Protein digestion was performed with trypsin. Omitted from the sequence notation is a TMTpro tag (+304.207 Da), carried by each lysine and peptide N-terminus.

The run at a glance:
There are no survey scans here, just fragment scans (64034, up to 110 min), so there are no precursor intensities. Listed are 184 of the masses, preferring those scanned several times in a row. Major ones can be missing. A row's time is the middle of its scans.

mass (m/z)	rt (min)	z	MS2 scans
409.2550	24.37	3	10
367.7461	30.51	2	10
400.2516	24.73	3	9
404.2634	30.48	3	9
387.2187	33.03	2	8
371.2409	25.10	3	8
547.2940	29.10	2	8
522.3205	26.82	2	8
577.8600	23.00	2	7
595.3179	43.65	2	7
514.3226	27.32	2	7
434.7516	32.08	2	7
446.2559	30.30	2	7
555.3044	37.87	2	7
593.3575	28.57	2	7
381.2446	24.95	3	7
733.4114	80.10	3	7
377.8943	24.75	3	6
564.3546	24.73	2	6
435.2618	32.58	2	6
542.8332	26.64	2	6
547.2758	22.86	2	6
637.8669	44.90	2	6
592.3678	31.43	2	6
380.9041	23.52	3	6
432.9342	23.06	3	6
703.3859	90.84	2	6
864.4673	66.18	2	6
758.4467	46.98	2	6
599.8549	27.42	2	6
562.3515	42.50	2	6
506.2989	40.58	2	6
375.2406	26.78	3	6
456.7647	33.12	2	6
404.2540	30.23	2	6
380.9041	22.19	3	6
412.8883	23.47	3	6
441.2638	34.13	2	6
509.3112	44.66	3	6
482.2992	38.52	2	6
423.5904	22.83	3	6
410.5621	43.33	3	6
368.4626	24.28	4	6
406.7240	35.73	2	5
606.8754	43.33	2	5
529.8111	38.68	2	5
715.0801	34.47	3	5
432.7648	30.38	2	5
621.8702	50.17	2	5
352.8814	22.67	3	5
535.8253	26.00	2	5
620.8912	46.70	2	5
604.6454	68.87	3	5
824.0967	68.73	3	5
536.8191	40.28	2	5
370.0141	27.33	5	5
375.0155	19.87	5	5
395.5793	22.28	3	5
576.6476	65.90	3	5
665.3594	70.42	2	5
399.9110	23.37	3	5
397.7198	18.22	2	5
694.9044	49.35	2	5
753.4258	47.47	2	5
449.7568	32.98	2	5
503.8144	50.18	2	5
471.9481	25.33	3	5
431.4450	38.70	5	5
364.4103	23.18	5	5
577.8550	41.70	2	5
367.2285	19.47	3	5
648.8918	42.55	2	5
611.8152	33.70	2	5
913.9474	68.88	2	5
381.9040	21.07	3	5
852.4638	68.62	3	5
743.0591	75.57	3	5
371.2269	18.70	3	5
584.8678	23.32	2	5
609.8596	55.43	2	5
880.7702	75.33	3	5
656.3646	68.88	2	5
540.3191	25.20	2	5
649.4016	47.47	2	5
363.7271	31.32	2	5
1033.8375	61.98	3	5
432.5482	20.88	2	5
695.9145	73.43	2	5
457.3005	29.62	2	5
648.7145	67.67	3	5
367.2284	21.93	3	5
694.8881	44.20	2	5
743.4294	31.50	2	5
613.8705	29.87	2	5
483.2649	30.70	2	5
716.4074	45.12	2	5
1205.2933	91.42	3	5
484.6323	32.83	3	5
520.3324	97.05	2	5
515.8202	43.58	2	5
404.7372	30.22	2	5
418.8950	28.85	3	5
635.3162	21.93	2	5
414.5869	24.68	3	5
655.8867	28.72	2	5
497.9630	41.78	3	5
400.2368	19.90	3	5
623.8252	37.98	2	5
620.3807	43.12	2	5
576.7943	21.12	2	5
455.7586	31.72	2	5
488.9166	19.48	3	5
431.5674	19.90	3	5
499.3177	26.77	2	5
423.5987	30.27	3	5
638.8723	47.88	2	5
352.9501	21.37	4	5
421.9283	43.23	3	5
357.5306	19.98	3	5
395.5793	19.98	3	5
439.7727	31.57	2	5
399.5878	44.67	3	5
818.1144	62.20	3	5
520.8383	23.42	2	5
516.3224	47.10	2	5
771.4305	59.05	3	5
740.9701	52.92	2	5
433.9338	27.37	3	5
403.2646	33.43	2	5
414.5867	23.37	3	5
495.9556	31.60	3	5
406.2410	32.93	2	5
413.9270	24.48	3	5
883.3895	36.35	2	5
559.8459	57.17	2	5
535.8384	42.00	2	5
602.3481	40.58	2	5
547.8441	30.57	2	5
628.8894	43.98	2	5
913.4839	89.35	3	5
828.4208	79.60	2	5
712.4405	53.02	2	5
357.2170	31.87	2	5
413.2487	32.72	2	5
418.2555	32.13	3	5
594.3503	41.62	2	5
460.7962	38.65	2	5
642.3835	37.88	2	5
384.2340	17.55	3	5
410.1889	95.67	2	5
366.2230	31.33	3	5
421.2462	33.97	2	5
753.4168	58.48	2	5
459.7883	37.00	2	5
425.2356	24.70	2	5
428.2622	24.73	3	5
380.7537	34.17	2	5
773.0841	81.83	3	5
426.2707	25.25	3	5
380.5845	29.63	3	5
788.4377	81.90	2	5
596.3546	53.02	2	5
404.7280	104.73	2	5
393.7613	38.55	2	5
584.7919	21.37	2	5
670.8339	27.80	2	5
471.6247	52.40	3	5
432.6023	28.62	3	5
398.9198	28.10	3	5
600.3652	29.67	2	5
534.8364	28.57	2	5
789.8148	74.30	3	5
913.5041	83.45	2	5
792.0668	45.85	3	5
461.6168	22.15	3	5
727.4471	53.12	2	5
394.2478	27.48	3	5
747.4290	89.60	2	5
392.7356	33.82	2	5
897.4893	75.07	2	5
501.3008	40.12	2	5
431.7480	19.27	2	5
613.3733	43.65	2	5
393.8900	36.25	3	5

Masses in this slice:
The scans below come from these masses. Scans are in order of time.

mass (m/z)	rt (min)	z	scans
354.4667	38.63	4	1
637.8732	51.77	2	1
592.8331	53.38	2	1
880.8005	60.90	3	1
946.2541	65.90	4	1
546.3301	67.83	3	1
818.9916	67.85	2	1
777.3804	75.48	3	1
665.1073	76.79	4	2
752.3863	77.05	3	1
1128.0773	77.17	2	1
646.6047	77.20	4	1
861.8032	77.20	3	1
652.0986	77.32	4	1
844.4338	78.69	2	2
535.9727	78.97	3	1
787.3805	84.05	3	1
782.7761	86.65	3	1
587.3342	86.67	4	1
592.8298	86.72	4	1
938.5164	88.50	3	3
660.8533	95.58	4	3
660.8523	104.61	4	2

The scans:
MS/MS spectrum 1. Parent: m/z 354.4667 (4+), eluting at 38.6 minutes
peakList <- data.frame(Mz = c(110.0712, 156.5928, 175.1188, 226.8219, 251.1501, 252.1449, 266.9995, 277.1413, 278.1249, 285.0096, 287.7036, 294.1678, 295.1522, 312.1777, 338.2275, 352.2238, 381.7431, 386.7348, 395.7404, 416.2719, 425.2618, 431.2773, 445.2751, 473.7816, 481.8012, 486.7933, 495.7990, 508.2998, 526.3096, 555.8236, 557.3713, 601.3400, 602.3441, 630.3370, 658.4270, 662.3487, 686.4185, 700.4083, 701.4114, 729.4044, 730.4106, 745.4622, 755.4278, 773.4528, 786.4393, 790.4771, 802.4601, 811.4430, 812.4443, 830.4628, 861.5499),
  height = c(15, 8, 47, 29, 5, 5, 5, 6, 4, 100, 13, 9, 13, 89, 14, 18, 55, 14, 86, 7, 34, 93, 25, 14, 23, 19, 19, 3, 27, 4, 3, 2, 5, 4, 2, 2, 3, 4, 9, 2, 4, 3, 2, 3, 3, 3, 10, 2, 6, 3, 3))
Matched peaks: {"110.0712": "imm. H", "156.5928": "y2++", "175.1188": "y1", "251.1501": "int. IH", "287.7036": "b2++", "294.1678": "y2-H2O", "295.1522": "y2-NH3", "312.1777": "y2", "352.2238": "b3++", "386.7348": "b4-H2O++", "395.7404": "b4++", "425.2618": "y3", "445.2751": "b5++", "486.7933": "b6-H2O++", "495.7990": "b6++", "508.2998": "y4-H2O", "526.3096": "y4", "557.3713": "b2-NH3", "686.4185": "b3-NH3", "773.4528": "b4-NH3", "790.4771": "b4"}
Best hit: IRESVTIHR, probability 99%

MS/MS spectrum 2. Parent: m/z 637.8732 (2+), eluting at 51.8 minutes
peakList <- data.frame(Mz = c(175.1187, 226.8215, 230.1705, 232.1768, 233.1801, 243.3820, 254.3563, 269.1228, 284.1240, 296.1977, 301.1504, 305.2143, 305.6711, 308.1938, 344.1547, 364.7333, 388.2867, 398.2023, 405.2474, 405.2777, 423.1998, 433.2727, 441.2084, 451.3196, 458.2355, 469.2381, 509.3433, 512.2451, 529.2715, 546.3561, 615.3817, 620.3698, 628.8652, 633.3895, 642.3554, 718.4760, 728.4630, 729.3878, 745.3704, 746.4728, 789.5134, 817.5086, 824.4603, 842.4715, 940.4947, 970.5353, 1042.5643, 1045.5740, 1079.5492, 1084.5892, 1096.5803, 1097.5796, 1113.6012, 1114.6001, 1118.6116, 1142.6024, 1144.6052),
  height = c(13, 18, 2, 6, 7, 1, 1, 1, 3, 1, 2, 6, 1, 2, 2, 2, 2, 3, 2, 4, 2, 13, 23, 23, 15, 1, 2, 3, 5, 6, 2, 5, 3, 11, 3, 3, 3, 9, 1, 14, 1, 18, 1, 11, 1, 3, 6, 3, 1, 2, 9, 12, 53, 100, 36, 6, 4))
Matched peaks: {"175.1187": "y1", "284.1240": "int. PGE", "305.2143": "tag ion", "344.1547": "y3-NH3", "405.2777": "a1", "433.2727": "b1", "441.2084": "y4-NH3", "458.2355": "y4", "512.2451": "y5-NH3", "529.2715": "y5", "546.3561": "b2", "615.3817": "b3-H2O", "628.8652": "precursor-H2O++", "633.3895": "b3", "642.3554": "y6", "718.4760": "a4", "728.4630": "b4-H2O", "729.3878": "y7", "746.4728": "b4", "789.5134": "a5", "817.5086": "b5", "824.4603": "y8-H2O", "842.4715": "y8"}
Best hit: QLSLAPGER, probability 99%

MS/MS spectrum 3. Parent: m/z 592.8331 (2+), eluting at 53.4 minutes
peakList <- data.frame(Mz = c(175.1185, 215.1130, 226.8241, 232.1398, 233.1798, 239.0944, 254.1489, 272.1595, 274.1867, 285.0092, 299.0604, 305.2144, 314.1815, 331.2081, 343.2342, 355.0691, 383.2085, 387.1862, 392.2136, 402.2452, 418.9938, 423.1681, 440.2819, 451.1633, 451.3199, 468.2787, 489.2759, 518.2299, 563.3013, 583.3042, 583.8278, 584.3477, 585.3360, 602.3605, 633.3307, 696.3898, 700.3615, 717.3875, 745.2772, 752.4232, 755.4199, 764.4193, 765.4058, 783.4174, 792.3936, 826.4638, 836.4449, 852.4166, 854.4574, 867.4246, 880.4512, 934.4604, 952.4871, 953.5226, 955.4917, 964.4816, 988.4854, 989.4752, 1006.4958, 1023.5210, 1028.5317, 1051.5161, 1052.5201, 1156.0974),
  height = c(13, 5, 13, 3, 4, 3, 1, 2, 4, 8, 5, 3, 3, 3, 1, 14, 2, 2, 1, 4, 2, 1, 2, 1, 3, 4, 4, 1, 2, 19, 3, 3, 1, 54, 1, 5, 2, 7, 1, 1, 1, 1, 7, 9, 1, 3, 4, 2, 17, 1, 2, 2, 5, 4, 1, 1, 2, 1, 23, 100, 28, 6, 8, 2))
Matched peaks: {"175.1185": "y1", "215.1130": "y2-NH3", "232.1398": "y2", "254.1489": "int. LSA-H2O", "272.1595": "int. LSA", "305.2144": "tag ion", "314.1815": "y3-NH3", "331.2081": "y3", "387.1862": "int. DLSA", "402.2452": "y4", "440.2819": "a1", "468.2787": "b1", "489.2759": "y5", "583.3042": "b2", "583.8278": "precursor-H2O++", "584.3477": "y6-H2O", "585.3360": "y6-NH3", "602.3605": "y6", "696.3898": "b3", "700.3615": "y7-NH3", "717.3875": "y7", "755.4199": "a4", "765.4058": "b4-H2O", "783.4174": "b4", "826.4638": "a5", "836.4449": "b5-H2O", "854.4574": "b5", "953.5226": "b6"}
Best hit: YDLSAVGR, probability 99%

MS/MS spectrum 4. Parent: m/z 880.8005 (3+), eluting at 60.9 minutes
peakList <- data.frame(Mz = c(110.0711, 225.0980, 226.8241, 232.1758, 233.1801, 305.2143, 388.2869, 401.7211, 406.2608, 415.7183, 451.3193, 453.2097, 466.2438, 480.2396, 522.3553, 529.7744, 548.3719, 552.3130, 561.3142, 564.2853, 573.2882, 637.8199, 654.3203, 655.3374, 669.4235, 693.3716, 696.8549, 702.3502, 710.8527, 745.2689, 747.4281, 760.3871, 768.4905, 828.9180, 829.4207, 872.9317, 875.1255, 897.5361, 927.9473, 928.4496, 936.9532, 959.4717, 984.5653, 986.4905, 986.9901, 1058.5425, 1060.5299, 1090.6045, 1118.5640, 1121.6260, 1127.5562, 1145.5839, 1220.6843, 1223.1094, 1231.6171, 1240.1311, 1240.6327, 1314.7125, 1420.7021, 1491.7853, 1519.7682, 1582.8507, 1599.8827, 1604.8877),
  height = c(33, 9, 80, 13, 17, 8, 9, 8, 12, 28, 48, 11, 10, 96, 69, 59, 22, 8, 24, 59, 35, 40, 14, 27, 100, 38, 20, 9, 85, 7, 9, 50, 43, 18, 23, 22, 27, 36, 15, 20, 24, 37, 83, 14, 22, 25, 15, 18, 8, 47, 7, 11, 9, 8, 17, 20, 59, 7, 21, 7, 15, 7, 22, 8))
Matched peaks: {"110.0711": "imm. H", "225.0980": "int. HS", "305.2143": "tag ion", "406.2608": "b1", "415.7183": "b5++", "451.3193": "y1", "453.2097": "int. HEVS", "480.2396": "b6++", "522.3553": "y2", "529.7744": "b7++", "552.3130": "y7-H2O++", "561.3142": "y7++", "564.2853": "b8-H2O++", "573.2882": "b8++", "637.8199": "b9-H2O++", "669.4235": "y3", "693.3716": "b4", "710.8527": "b10++", "760.3871": "b11++", "768.4905": "y4", "828.9180": "b12++", "829.4207": "b12++ iso1", "875.1255": "precursor-NH3+++", "897.5361": "y5", "927.9473": "b14-H2O++", "928.4496": "b14-H2O++ iso1", "936.9532": "b14++", "959.4717": "b6", "984.5653": "y6", "986.4905": "b15++", "986.9901": "b15++ iso1", "1058.5425": "b7", "1121.6260": "y7", "1127.5562": "b8-H2O", "1220.6843": "y8", "1420.7021": "b10", "1519.7682": "b11", "1582.8507": "y11"}
Best hit: TTGEHEVSFQVHSEVFAK, probability 99%

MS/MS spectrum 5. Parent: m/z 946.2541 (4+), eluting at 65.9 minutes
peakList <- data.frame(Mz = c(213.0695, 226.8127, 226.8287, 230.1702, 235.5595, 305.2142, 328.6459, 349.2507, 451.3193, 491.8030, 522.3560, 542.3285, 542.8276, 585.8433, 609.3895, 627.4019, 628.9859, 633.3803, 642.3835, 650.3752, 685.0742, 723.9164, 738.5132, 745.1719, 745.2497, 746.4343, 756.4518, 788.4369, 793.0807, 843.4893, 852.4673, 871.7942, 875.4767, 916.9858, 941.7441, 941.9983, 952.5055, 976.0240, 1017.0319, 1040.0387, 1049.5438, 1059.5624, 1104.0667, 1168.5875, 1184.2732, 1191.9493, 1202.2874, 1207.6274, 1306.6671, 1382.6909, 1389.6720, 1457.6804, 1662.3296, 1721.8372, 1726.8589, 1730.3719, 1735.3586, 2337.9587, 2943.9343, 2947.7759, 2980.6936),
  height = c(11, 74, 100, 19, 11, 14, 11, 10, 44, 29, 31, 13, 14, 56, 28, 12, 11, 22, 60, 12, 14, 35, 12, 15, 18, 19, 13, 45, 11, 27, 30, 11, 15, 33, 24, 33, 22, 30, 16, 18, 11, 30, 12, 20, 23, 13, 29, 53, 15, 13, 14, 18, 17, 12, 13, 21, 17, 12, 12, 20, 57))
Matched peaks: {"305.2142": "tag ion", "451.3193": "y1", "491.8030": "b3++", "522.3560": "y2", "542.3285": "b4++", "542.8276": "b4++ iso1", "585.8433": "b5++", "609.3895": "y3", "633.3803": "b6-H2O++", "642.3835": "b6++", "723.9164": "b7++", "746.4343": "y8++", "756.4518": "y4", "788.4369": "b8++", "843.4893": "y5", "852.4673": "b9++", "875.4767": "y10++", "916.9858": "b10++", "941.7441": "precursor-H2O++++", "941.9983": "precursor-NH3++++", "952.5055": "b11++", "1017.0319": "b12++", "1040.0387": "y13++", "1059.5624": "y7", "1104.0667": "y14++", "1168.5875": "y15++", "1306.6671": "y17++"}
Best hit: KMNTSIYEQEAEEEKSESFSAK, probability 99%

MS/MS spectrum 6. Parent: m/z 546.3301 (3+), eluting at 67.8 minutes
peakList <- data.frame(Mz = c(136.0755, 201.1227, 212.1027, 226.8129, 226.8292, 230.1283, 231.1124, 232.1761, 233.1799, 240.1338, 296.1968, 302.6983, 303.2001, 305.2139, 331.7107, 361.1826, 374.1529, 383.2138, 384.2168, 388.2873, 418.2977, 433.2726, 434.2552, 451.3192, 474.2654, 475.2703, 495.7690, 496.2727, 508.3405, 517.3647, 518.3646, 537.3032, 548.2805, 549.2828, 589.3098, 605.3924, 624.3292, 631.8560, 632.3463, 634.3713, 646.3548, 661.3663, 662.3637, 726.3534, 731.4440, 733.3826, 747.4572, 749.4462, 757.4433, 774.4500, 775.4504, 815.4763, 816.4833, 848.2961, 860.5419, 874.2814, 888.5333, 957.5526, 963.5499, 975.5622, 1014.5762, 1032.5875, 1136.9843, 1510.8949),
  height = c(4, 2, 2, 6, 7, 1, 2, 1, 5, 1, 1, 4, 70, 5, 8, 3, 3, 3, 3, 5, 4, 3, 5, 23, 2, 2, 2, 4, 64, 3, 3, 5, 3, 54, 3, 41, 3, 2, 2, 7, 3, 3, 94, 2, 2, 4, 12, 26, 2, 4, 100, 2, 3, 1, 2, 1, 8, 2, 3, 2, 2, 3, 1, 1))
Matched peaks: {"201.1227": "int. IS", "212.1027": "int. GPG", "303.2001": "y3++", "305.2139": "tag ion", "331.7107": "y4++", "434.2552": "b1", "451.3192": "y1", "508.3405": "y2", "549.2828": "b2", "605.3924": "y3", "634.3713": "a3", "662.3637": "b3", "747.4572": "a4", "749.4462": "y5", "757.4433": "b4-H2O", "775.4504": "b4", "860.5419": "a5", "888.5333": "b5", "957.5526": "b6-H2O", "975.5622": "b6", "1014.5762": "b7-H2O", "1032.5875": "b7"}
Best hit: EDLLISGPGK, probability 99%

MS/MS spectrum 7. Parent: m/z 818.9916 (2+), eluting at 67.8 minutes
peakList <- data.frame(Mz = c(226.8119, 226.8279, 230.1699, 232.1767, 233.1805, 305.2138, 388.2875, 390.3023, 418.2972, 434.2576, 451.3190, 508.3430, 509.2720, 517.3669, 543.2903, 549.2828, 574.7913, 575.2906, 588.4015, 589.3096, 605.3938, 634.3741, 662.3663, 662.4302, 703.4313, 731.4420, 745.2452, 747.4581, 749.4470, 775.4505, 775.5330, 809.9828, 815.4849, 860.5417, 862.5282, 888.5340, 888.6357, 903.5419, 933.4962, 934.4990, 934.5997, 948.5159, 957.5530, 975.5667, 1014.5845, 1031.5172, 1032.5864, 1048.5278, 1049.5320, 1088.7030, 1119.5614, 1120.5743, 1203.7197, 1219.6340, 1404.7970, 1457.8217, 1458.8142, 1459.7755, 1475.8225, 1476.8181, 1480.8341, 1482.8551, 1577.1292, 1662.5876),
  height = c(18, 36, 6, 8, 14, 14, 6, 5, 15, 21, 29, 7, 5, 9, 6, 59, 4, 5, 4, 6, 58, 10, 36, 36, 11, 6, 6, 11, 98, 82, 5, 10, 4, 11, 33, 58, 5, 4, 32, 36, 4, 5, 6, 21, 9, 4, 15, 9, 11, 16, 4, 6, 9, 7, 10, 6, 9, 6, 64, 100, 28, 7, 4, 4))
The same neutral mass as scan 6, in a different charge state and at about the same time. Shared peaks include that scan's b4, b5, b6, b7, y1, y2, y3 and y5.
Matched peaks: {"305.2138": "tag ion", "434.2576": "b1", "451.3190": "y1", "508.3430": "y2", "549.2828": "b2", "605.3938": "y3", "634.3741": "a3", "662.3663": "b3", "731.4420": "y5-H2O", "747.4581": "a4", "749.4470": "y5", "775.4505": "b4", "809.9828": "precursor-H2O++", "860.5417": "a5", "862.5282": "y6", "888.5340": "b5", "957.5530": "b6-H2O", "975.5667": "b6", "1014.5845": "b7-H2O", "1032.5864": "b7", "1088.7030": "y8", "1203.7197": "y9"}
Best hit: EDLLISGPGK, probability 99%
Looks chimeric with: LVADSITSQLER, 2+, precursor 818.46. Ions: b2 517.3669, b3 588.4015, b4 703.4313, b6 903.5419, y8 933.4962, y9 1048.5278, y10 1119.5614

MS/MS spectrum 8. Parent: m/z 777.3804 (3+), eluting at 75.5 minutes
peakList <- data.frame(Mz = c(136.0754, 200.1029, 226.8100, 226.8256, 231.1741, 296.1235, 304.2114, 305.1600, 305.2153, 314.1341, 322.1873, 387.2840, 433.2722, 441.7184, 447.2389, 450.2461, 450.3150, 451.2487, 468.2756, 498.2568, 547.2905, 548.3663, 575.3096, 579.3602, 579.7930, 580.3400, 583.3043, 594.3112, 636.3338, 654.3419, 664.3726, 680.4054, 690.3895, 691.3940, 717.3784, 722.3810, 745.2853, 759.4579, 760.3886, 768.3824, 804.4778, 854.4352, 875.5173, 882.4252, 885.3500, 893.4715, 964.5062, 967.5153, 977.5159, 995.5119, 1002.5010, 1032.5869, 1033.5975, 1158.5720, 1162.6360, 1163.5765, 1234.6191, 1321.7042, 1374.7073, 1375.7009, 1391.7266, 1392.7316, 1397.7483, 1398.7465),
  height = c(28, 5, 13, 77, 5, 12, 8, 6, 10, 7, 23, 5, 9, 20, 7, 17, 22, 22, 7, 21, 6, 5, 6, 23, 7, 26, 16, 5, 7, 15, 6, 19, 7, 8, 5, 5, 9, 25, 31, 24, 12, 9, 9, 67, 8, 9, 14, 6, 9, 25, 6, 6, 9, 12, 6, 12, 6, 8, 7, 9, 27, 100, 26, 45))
Matched peaks: {"136.0754": "imm. Y", "296.1235": "y2", "305.2153": "tag ion", "468.2756": "b1", "583.3043": "b2", "636.3338": "b3-H2O", "654.3419": "b3", "768.3824": "b4", "854.4352": "a5", "882.4252": "b5", "967.5153": "a6", "995.5119": "b6", "1158.5720": "b7"}
Best hit: YDANNIYLAAQYTQTYN, probability 99%

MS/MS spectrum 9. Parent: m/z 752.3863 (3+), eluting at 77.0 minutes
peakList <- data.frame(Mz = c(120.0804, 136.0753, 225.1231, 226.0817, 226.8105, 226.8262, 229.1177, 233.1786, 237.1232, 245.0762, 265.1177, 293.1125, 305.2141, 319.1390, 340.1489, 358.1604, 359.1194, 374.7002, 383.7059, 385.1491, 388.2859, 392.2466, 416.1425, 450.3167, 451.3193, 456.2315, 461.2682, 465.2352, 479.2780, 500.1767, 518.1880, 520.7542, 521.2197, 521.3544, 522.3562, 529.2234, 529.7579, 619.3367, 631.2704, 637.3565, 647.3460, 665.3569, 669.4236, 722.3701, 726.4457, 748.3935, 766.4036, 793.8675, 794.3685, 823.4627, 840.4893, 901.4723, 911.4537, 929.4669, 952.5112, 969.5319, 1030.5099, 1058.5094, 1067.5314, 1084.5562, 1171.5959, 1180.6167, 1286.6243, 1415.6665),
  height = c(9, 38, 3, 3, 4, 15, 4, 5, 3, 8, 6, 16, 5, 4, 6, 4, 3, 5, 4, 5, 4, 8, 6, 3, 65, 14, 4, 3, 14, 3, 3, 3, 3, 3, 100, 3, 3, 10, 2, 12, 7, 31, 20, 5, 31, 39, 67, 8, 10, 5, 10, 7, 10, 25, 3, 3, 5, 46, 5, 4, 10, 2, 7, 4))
Matched peaks: {"120.0804": "imm. F", "136.0753": "imm. Y", "229.1177": "int. LD", "237.1232": "int. TY-CO", "245.0762": "int. DE", "265.1177": "int. TY", "293.1125": "int. YE", "305.2141": "tag ion", "319.1390": "int. NGF", "340.1489": "int. ELD-H2O", "358.1604": "int. ELD", "359.1194": "int. DEN", "392.2466": "b1", "416.1425": "int. DENG", "451.3193": "y1", "461.2682": "b2-H2O", "479.2780": "b2", "521.2197": "int. YELD", "522.3562": "y2", "637.3565": "a3", "647.3460": "b3-H2O", "665.3569": "b3", "669.4236": "y3", "726.4457": "y4", "748.3935": "b4-H2O", "766.4036": "b4", "823.4627": "y5-NH3", "840.4893": "y5", "901.4723": "a5", "911.4537": "b5-H2O", "929.4669": "b5", "952.5112": "y6-NH3", "969.5319": "y6", "1030.5099": "a6", "1058.5094": "b6", "1067.5314": "y7-NH3", "1084.5562": "y7", "1171.5959": "b7", "1180.6167": "y8-NH3", "1286.6243": "b8", "1415.6665": "b9"}
Best hit: SSWTYELDENGFAK, probability 99%

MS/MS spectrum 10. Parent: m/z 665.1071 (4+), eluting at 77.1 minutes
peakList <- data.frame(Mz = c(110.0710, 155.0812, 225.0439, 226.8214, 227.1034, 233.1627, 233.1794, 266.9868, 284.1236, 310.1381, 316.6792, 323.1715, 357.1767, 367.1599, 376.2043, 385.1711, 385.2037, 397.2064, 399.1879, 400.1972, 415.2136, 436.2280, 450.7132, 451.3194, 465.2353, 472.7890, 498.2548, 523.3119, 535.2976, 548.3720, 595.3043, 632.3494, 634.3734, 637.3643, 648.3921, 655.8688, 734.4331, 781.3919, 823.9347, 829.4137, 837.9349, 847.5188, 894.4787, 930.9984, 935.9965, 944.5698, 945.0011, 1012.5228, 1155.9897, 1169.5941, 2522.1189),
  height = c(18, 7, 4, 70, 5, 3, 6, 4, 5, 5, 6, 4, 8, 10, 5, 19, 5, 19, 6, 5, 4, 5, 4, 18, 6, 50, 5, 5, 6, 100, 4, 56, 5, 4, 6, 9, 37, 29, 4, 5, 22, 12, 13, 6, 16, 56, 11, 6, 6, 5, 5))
Matched peaks: {"110.0710": "imm. H", "316.6792": "y5++", "385.2037": "y6++", "436.2280": "y3", "535.2976": "y4", "632.3494": "y5", "634.3734": "b3", "781.3919": "b11++", "829.4137": "b12-NH3++", "837.9349": "b12++", "894.4787": "b13++", "935.9965": "b14-H2O++", "945.0011": "b14++", "1012.5228": "y17++"}
Best hit: SIQ[+0.9840]PAMLRDDEILTHPVFNR, probability 85%

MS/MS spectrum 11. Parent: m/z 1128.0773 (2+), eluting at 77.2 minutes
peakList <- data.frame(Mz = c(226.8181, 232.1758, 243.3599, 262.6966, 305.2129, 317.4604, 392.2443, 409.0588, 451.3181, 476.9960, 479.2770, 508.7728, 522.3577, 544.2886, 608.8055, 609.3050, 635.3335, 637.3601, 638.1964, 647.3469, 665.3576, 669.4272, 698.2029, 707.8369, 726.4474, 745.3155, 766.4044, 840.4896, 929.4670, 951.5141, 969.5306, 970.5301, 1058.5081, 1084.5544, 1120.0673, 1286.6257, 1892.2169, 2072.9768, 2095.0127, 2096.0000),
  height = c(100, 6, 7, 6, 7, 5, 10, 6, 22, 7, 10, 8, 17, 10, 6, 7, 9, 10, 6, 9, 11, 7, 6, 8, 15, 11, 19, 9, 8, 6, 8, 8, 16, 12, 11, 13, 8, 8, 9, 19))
Same neutral mass as scan 9, at another charge and at about the same time. The peaks in common include scan 9's b8, y1, y2, y3, y4, y5, y6 and y7.
Matched peaks: {"305.2129": "tag ion", "392.2443": "b1", "451.3181": "y1", "479.2770": "b2", "522.3577": "y2", "637.3601": "a3", "647.3469": "b3-H2O", "665.3576": "b3", "669.4272": "y3", "726.4474": "y4", "766.4044": "b4", "840.4896": "y5", "929.4670": "b5", "951.5141": "y6-H2O", "969.5306": "y6", "970.5301": "y6 iso1", "1058.5081": "b6", "1084.5544": "y7", "1286.6257": "b8"}
Best hit: SSWTYELDENGFAK, probability 99%

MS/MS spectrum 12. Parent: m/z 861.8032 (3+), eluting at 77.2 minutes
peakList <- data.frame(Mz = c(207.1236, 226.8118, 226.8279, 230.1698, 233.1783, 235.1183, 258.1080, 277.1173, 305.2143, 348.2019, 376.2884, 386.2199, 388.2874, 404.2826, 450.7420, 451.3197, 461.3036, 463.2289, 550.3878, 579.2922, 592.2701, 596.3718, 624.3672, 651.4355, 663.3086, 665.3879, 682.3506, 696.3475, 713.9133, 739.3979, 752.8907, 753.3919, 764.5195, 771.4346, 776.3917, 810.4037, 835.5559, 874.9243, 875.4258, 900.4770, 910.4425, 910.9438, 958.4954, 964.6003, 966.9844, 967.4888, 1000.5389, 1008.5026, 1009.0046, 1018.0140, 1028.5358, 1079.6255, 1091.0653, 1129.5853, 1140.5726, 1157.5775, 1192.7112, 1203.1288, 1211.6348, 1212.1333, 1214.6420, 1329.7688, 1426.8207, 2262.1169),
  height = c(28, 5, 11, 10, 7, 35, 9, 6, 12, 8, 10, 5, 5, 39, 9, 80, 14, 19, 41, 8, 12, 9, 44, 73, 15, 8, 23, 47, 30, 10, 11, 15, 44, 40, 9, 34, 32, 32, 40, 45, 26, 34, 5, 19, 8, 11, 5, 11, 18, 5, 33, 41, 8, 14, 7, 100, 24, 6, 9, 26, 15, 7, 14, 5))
Matched peaks: {"207.1236": "int. PH-CO", "235.1183": "int. PH", "258.1080": "int. EQ", "277.1173": "int. FE", "305.2143": "tag ion", "348.2019": "int. PHL", "376.2884": "a1", "404.2826": "b1", "451.3197": "y1", "461.3036": "b2", "463.2289": "int. PHLD", "550.3878": "y2", "592.2701": "int. PHLDE", "596.3718": "a3", "624.3672": "b3", "651.4355": "y3", "663.3086": "int. PHLDEA", "665.3879": "y9++", "696.3475": "b9++", "713.9133": "y10++", "752.8907": "b10++", "753.3919": "b10++ iso1", "764.5195": "y4", "771.4346": "b4", "810.4037": "b11++", "835.5559": "y5", "874.9243": "b12++", "875.4258": "b12++ iso1", "900.4770": "b5", "910.4425": "b13++", "910.9438": "b13++ iso1", "964.6003": "y6", "966.9844": "b14++", "967.4888": "b14++ iso1", "1000.5389": "a6", "1008.5026": "b15-H2O++", "1009.0046": "b15-NH3++", "1028.5358": "b6", "1079.6255": "y7", "1129.5853": "a7", "1157.5775": "b7", "1192.7112": "y8", "1329.7688": "y9", "1426.8207": "y10"}
Best hit: VGYFEQEPHLDEALTVK, probability 99%

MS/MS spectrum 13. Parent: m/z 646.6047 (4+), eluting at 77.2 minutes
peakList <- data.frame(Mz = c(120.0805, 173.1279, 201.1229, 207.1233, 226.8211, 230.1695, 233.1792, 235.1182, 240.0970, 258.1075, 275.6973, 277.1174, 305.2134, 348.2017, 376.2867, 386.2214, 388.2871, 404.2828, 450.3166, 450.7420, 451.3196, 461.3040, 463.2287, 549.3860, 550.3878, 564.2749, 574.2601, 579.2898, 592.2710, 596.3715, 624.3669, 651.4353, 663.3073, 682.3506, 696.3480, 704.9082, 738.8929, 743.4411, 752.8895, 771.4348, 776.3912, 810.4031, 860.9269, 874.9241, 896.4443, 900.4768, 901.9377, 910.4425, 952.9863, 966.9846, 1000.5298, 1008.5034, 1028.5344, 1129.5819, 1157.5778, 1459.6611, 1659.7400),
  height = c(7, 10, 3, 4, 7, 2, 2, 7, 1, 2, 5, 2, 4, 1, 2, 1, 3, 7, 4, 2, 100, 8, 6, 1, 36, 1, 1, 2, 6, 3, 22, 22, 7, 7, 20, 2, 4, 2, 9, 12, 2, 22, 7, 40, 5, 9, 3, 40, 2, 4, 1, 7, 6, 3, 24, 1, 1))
Same neutral mass as scan 12, at another charge and at about the same time. Recurring here: scan 12's b10++, b11++, b12++, b13++, b14++, y1, y2 and y3.
Matched peaks: {"120.0805": "imm. F", "173.1279": "int. TV-CO", "201.1229": "int. TV", "207.1233": "int. PH-CO", "235.1182": "int. PH", "240.0970": "int. EQ-H2O", "258.1075": "int. EQ", "275.6973": "y2++", "277.1174": "int. FE", "305.2134": "tag ion", "348.2017": "int. PHL", "376.2867": "a1", "404.2828": "b1", "451.3196": "y1", "461.3040": "b2", "463.2287": "int. PHLD", "550.3878": "y2", "592.2710": "int. PHLDE", "596.3715": "a3", "624.3669": "b3", "651.4353": "y3", "663.3073": "int. PHLDEA", "696.3480": "b9++", "704.9082": "y10-H2O++", "743.4411": "a4", "752.8895": "b10++", "771.4348": "b4", "810.4031": "b11++", "874.9241": "b12++", "900.4768": "b5", "901.9377": "b13-NH3++", "910.4425": "b13++", "966.9846": "b14++", "1008.5034": "b15-H2O++", "1028.5344": "b6", "1129.5819": "a7", "1157.5778": "b7"}
Best hit: VGYFEQEPHLDEALTVK, probability 99%

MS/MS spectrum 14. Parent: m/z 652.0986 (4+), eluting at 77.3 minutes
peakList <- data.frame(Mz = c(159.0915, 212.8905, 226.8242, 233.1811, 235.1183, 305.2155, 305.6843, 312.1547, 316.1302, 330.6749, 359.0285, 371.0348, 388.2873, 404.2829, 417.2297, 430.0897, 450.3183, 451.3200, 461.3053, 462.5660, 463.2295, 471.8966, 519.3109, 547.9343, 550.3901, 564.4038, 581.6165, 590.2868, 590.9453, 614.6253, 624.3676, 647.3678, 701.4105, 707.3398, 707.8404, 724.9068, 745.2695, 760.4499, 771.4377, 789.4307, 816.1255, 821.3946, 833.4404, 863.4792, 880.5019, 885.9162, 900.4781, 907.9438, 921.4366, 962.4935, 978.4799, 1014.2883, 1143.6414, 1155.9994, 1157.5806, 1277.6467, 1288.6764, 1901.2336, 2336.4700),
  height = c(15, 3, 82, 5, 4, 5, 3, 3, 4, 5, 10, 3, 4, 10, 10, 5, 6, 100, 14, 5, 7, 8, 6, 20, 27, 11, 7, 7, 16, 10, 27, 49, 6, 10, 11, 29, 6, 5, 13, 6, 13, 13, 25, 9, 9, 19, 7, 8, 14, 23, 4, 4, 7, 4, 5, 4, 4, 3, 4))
Matched peaks: no ion series assigned
Best hit: no peptide assigned

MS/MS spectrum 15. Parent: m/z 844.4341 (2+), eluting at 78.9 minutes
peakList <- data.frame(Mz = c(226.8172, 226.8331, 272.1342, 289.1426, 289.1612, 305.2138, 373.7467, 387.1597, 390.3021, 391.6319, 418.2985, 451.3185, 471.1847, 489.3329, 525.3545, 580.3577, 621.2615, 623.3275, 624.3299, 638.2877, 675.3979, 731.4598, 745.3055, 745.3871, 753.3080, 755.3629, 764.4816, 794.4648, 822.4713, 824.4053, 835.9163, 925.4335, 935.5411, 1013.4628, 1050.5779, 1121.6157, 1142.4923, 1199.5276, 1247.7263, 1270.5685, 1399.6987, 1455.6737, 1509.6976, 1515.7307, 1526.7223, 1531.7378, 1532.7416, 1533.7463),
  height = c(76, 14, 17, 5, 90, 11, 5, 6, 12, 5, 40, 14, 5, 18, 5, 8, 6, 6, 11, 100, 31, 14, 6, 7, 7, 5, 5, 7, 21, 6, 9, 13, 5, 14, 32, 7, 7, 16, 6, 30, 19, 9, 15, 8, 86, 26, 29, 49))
Matched peaks: {"272.1342": "y2-NH3", "289.1612": "y2", "305.2138": "tag ion", "387.1597": "y3-NH3", "390.3021": "a1", "418.2985": "b1", "489.3329": "b2", "621.2615": "y5-NH3", "638.2877": "y5", "675.3979": "b4", "753.3080": "y6", "822.4713": "b5", "835.9163": "precursor-NH3++", "935.5411": "b6", "1013.4628": "y8", "1050.5779": "b7", "1121.6157": "b8", "1142.4923": "y9", "1199.5276": "y10", "1270.5685": "y11", "1399.6987": "b10"}
Best hit: LAGEFLDAYN[+0.9840]NR, probability 99%

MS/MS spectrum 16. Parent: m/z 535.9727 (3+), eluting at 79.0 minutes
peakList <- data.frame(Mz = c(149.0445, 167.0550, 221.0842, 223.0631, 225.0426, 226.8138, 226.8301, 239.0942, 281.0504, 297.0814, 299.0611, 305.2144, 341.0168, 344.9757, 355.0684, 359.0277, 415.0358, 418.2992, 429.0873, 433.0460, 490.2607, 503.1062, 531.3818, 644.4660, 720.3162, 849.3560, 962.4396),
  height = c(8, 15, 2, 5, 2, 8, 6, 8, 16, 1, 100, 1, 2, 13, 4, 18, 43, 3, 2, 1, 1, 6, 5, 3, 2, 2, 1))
Matched peaks: {"305.2144": "tag ion", "418.2992": "b1", "490.2607": "y4", "531.3818": "b2", "644.4660": "b3", "720.3162": "y6", "849.3560": "y7", "962.4396": "y8"}
Best hit: ILILEDDESVR, probability 90%

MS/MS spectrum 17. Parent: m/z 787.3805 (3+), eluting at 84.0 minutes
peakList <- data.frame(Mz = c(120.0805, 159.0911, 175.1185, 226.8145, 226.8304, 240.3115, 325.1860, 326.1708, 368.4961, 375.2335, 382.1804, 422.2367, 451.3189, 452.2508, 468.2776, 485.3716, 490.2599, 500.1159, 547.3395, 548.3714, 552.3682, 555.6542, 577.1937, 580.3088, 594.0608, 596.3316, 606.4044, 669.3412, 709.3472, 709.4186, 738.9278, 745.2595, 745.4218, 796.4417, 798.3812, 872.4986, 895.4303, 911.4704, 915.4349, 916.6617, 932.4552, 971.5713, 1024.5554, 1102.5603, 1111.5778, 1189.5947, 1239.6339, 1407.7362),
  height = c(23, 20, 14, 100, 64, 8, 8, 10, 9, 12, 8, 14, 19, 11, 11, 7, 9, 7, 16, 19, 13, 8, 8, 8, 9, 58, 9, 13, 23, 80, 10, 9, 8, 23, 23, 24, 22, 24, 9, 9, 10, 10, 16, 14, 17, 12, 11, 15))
Matched peaks: {"120.0805": "imm. F", "159.0911": "imm. W", "175.1185": "y1", "375.2335": "y3", "452.2508": "b1", "490.2599": "y4", "580.3088": "b2", "709.3472": "b3", "895.4303": "b4", "915.4349": "y7-NH3", "932.4552": "y7", "1102.5603": "y9", "1189.5947": "y10"}
Best hit: M[+15.9949]QEWFESGLQQWDISR, probability 99%
Looks chimeric with: YGAIPINFDEDSDPAQSIIEQTAGHR, 4+, precursor 787.89. Ions: b3 596.3316, y6 669.3412, b4 709.4186, y7 798.3812, y8 911.4704, y9 1024.5554, y10 1111.5778, y11 1239.6339, y13 1407.7362

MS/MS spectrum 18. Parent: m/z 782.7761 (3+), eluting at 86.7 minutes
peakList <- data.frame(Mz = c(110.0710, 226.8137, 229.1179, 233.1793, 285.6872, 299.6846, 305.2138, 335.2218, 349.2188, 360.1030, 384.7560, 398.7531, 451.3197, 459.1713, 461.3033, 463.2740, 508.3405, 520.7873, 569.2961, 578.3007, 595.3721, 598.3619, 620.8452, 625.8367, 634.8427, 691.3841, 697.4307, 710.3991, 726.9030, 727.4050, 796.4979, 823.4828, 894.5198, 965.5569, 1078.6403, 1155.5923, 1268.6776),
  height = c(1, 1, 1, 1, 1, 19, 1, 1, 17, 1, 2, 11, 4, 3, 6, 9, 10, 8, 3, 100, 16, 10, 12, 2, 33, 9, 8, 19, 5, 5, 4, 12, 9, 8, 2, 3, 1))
Matched peaks: {"110.0710": "imm. H", "229.1179": "int. VE", "299.6846": "b3++", "305.2138": "tag ion", "349.2188": "b4++", "360.1030": "int. EDD", "398.7531": "b5++", "451.3197": "y1", "459.1713": "int. VEDD", "461.3033": "b2", "463.2740": "b6++", "508.3405": "y2", "520.7873": "b7++", "569.2961": "b8-H2O++", "578.3007": "b8++", "595.3721": "y3", "598.3619": "b3", "625.8367": "b9-H2O++", "634.8427": "b9++", "691.3841": "b10++", "697.4307": "b4", "710.3991": "y4", "726.9030": "b11++", "727.4050": "b11++ iso1", "796.4979": "b5", "823.4828": "y5", "894.5198": "y6", "965.5569": "y7", "1078.6403": "y8", "1155.5923": "b8", "1268.6776": "b9"}
Best hit: GVHVVEDDLLAALDSGK, probability 99%

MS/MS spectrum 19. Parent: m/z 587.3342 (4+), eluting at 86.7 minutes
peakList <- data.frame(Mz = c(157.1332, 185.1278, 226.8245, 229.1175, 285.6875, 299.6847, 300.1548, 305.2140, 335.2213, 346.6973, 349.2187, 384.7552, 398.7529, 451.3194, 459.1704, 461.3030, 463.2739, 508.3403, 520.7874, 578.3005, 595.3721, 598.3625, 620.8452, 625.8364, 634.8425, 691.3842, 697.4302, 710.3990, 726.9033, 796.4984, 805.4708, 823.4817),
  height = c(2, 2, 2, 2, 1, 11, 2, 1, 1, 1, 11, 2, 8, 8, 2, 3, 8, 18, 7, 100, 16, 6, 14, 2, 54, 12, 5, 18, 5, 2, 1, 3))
The same neutral mass as scan 18, in a different charge state and at about the same time. The peaks in common include that scan's b9++, b10++, b11++, y1, y2, y3, y4 and y5.
Matched peaks: {"157.1332": "int. LA-CO", "185.1278": "int. LA", "229.1175": "int. VE", "299.6847": "b3++", "300.1548": "int. ALD", "305.2140": "tag ion", "346.6973": "y4-H2O++", "349.2187": "b4++", "398.7529": "b5++", "451.3194": "y1", "459.1704": "int. VEDD", "461.3030": "b2", "463.2739": "b6++", "508.3403": "y2", "520.7874": "b7++", "578.3005": "b8++", "595.3721": "y3", "598.3625": "b3", "625.8364": "b9-H2O++", "634.8425": "b9++", "691.3842": "b10++", "697.4302": "b4", "710.3990": "y4", "726.9033": "b11++", "796.4984": "b5", "805.4708": "y5-H2O", "823.4817": "y5"}
Best hit: GVHVVEDDLLAALDSGK, probability 99%

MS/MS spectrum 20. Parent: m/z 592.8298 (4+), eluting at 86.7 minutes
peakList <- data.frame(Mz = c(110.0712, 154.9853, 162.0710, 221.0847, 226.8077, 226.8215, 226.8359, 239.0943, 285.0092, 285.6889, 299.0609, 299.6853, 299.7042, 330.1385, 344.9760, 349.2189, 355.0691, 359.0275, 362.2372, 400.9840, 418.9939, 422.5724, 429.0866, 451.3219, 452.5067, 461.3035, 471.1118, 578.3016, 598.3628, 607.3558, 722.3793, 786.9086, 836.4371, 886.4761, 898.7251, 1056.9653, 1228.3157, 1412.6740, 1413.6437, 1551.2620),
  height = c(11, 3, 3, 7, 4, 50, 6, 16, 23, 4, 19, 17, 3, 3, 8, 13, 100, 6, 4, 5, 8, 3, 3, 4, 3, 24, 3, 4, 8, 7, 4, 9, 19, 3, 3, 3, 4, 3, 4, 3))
Relative to scan 19, the neutral mass is about 21.98 Da heavier. Shared peaks include that scan's b2, b3, b3++, b4++, b8++ and y1.
Matched peaks: {"110.0712": "imm. H", "299.6853": "b3++", "349.2189": "b4++", "362.2372": "b1", "451.3219": "y1", "461.3035": "b2", "578.3016": "b8++", "598.3628": "b3", "607.3558": "y9++", "722.3793": "y11++", "786.9086": "y12++", "836.4371": "y13++"}
Best hit: GVHVVEDDLLAALDSGK plus a sodium ion in place of a proton (+21.982 Da), site not determined, probability 90%

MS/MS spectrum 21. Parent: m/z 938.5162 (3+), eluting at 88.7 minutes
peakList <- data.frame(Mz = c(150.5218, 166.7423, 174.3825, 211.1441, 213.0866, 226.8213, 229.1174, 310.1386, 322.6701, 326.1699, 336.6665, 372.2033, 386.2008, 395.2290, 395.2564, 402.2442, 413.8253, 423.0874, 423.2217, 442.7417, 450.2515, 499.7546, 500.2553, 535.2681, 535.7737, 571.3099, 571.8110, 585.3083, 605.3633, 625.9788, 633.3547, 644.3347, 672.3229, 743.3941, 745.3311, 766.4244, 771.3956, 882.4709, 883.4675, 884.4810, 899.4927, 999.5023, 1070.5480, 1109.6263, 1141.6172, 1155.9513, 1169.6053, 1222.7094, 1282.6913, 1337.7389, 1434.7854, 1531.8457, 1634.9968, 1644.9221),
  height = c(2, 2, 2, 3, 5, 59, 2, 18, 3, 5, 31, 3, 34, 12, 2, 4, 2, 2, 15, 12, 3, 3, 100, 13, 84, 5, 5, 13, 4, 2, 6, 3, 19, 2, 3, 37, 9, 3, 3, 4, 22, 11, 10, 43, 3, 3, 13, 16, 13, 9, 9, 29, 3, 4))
Matched peaks: {"211.1441": "int. LP", "213.0866": "int. PD", "229.1174": "int. LD", "310.1386": "int. PPD", "326.1699": "int. PDI", "336.6665": "b3++", "386.2008": "b4++", "395.2290": "int. PIPS", "402.2442": "y3", "423.2217": "int. LPPD", "442.7417": "b5++", "450.2515": "y8++", "500.2553": "b6++", "535.2681": "b2", "535.7737": "b7++", "585.3083": "b8++", "633.3547": "int. PPDIPI", "644.3347": "a3", "672.3229": "b3", "743.3941": "a4", "766.4244": "y14++", "771.3956": "b4", "882.4709": "y8-NH3", "884.4810": "b5", "899.4927": "y8", "999.5023": "b6", "1070.5480": "b7", "1109.6263": "y10", "1141.6172": "a8", "1169.6053": "b8", "1222.7094": "y11", "1282.6913": "b9", "1337.7389": "y12", "1434.7854": "y13", "1531.8457": "y14", "1644.9221": "y15"}
Best hit: DDHVLDAVLPPDIPIPSIAEVQR, probability 99%

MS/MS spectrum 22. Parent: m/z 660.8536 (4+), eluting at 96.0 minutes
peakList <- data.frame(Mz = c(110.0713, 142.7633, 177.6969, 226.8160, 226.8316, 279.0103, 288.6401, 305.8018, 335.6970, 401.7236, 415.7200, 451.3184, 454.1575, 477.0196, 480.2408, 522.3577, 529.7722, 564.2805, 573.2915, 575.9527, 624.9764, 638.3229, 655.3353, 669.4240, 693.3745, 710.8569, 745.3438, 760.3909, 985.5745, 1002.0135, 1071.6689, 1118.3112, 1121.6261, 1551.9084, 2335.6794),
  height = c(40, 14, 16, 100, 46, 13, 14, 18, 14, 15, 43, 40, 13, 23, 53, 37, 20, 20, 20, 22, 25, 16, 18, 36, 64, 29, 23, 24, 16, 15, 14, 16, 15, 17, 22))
The same neutral mass as scan 4, in a different charge state, but 35 min later. Recurring here: that scan's b7++, b8++, b10++, b11++, y1, y2, y3 and y7.
Matched peaks: {"110.0713": "imm. H", "415.7200": "b5++", "451.3184": "y1", "480.2408": "b6++", "522.3577": "y2", "529.7722": "b7++", "564.2805": "b8-H2O++", "573.2915": "b8++", "624.9764": "b14+++", "669.4240": "y3", "693.3745": "b4", "710.8569": "b10++", "760.3909": "b11++", "1121.6261": "y7"}
Best hit: TTGEHEVSFQVHSEVFAK, probability 99%

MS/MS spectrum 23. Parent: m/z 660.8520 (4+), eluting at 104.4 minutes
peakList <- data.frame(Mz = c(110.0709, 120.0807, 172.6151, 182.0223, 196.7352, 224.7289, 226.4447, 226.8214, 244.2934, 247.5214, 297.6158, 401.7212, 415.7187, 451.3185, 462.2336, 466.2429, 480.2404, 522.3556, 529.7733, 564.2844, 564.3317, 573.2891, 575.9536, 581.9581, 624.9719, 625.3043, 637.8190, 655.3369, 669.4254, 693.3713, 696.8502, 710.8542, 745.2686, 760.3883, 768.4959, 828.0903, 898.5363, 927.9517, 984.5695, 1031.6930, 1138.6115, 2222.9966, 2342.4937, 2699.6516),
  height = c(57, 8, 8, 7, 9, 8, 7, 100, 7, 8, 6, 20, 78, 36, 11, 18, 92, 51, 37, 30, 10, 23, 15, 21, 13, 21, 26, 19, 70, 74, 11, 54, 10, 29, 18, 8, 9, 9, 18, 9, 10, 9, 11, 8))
The same neutral mass as scan 4, in a different charge state, but 44 min later. Recurring here: scan 4's b8++, b10++, b11++, y1, y2, y3, y4 and y6.
Matched peaks: {"110.0709": "imm. H", "120.0807": "imm. F", "415.7187": "b5++", "451.3185": "y1", "462.2336": "int. VSFQ", "480.2404": "b6++", "522.3556": "y2", "529.7733": "b7++", "564.2844": "b8-H2O++", "564.3317": "b3", "573.2891": "b8++", "581.9581": "b13+++", "624.9719": "b14+++", "625.3043": "b14+++ iso1", "637.8190": "b9-H2O++", "669.4254": "y3", "693.3713": "b4", "710.8542": "b10++", "760.3883": "b11++", "768.4959": "y4", "927.9517": "b14-H2O++", "984.5695": "y6"}
Best hit: TTGEHEVSFQVHSEVFAK, probability 99%

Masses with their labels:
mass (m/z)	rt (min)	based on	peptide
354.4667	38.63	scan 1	IRESVTIHR
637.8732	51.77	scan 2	QLSLAPGER
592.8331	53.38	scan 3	YDLSAVGR
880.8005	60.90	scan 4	TTGEHEVSFQVHSEVFAK
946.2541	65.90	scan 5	KMNTSIYEQEAEEEKSESFSAK
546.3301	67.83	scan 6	EDLLISGPGK
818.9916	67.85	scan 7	EDLLISGPGK
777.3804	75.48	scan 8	YDANNIYLAAQYTQTYN
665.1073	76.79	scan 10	SIQ[+0.9840]PAMLRDDEILTHPVFNR
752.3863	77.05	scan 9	SSWTYELDENGFAK
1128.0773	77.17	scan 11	SSWTYELDENGFAK
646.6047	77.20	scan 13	VGYFEQEPHLDEALTVK
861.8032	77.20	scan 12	VGYFEQEPHLDEALTVK
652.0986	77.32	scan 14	unknown
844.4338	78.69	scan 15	LAGEFLDAYN[+0.9840]NR
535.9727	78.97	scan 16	ILILEDDESVR
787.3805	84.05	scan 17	M[+15.9949]QEWFESGLQQWDISR
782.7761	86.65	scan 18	GVHVVEDDLLAALDSGK
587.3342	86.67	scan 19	GVHVVEDDLLAALDSGK
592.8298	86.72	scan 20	GVHVVEDDLLAALDSGK and a sodium ion in place of a proton (+21.982 Da), position not fixed by the fragments
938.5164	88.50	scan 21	DDHVLDAVLPPDIPIPSIAEVQR
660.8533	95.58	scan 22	TTGEHEVSFQVHSEVFAK
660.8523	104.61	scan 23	TTGEHEVSFQVHSEVFAK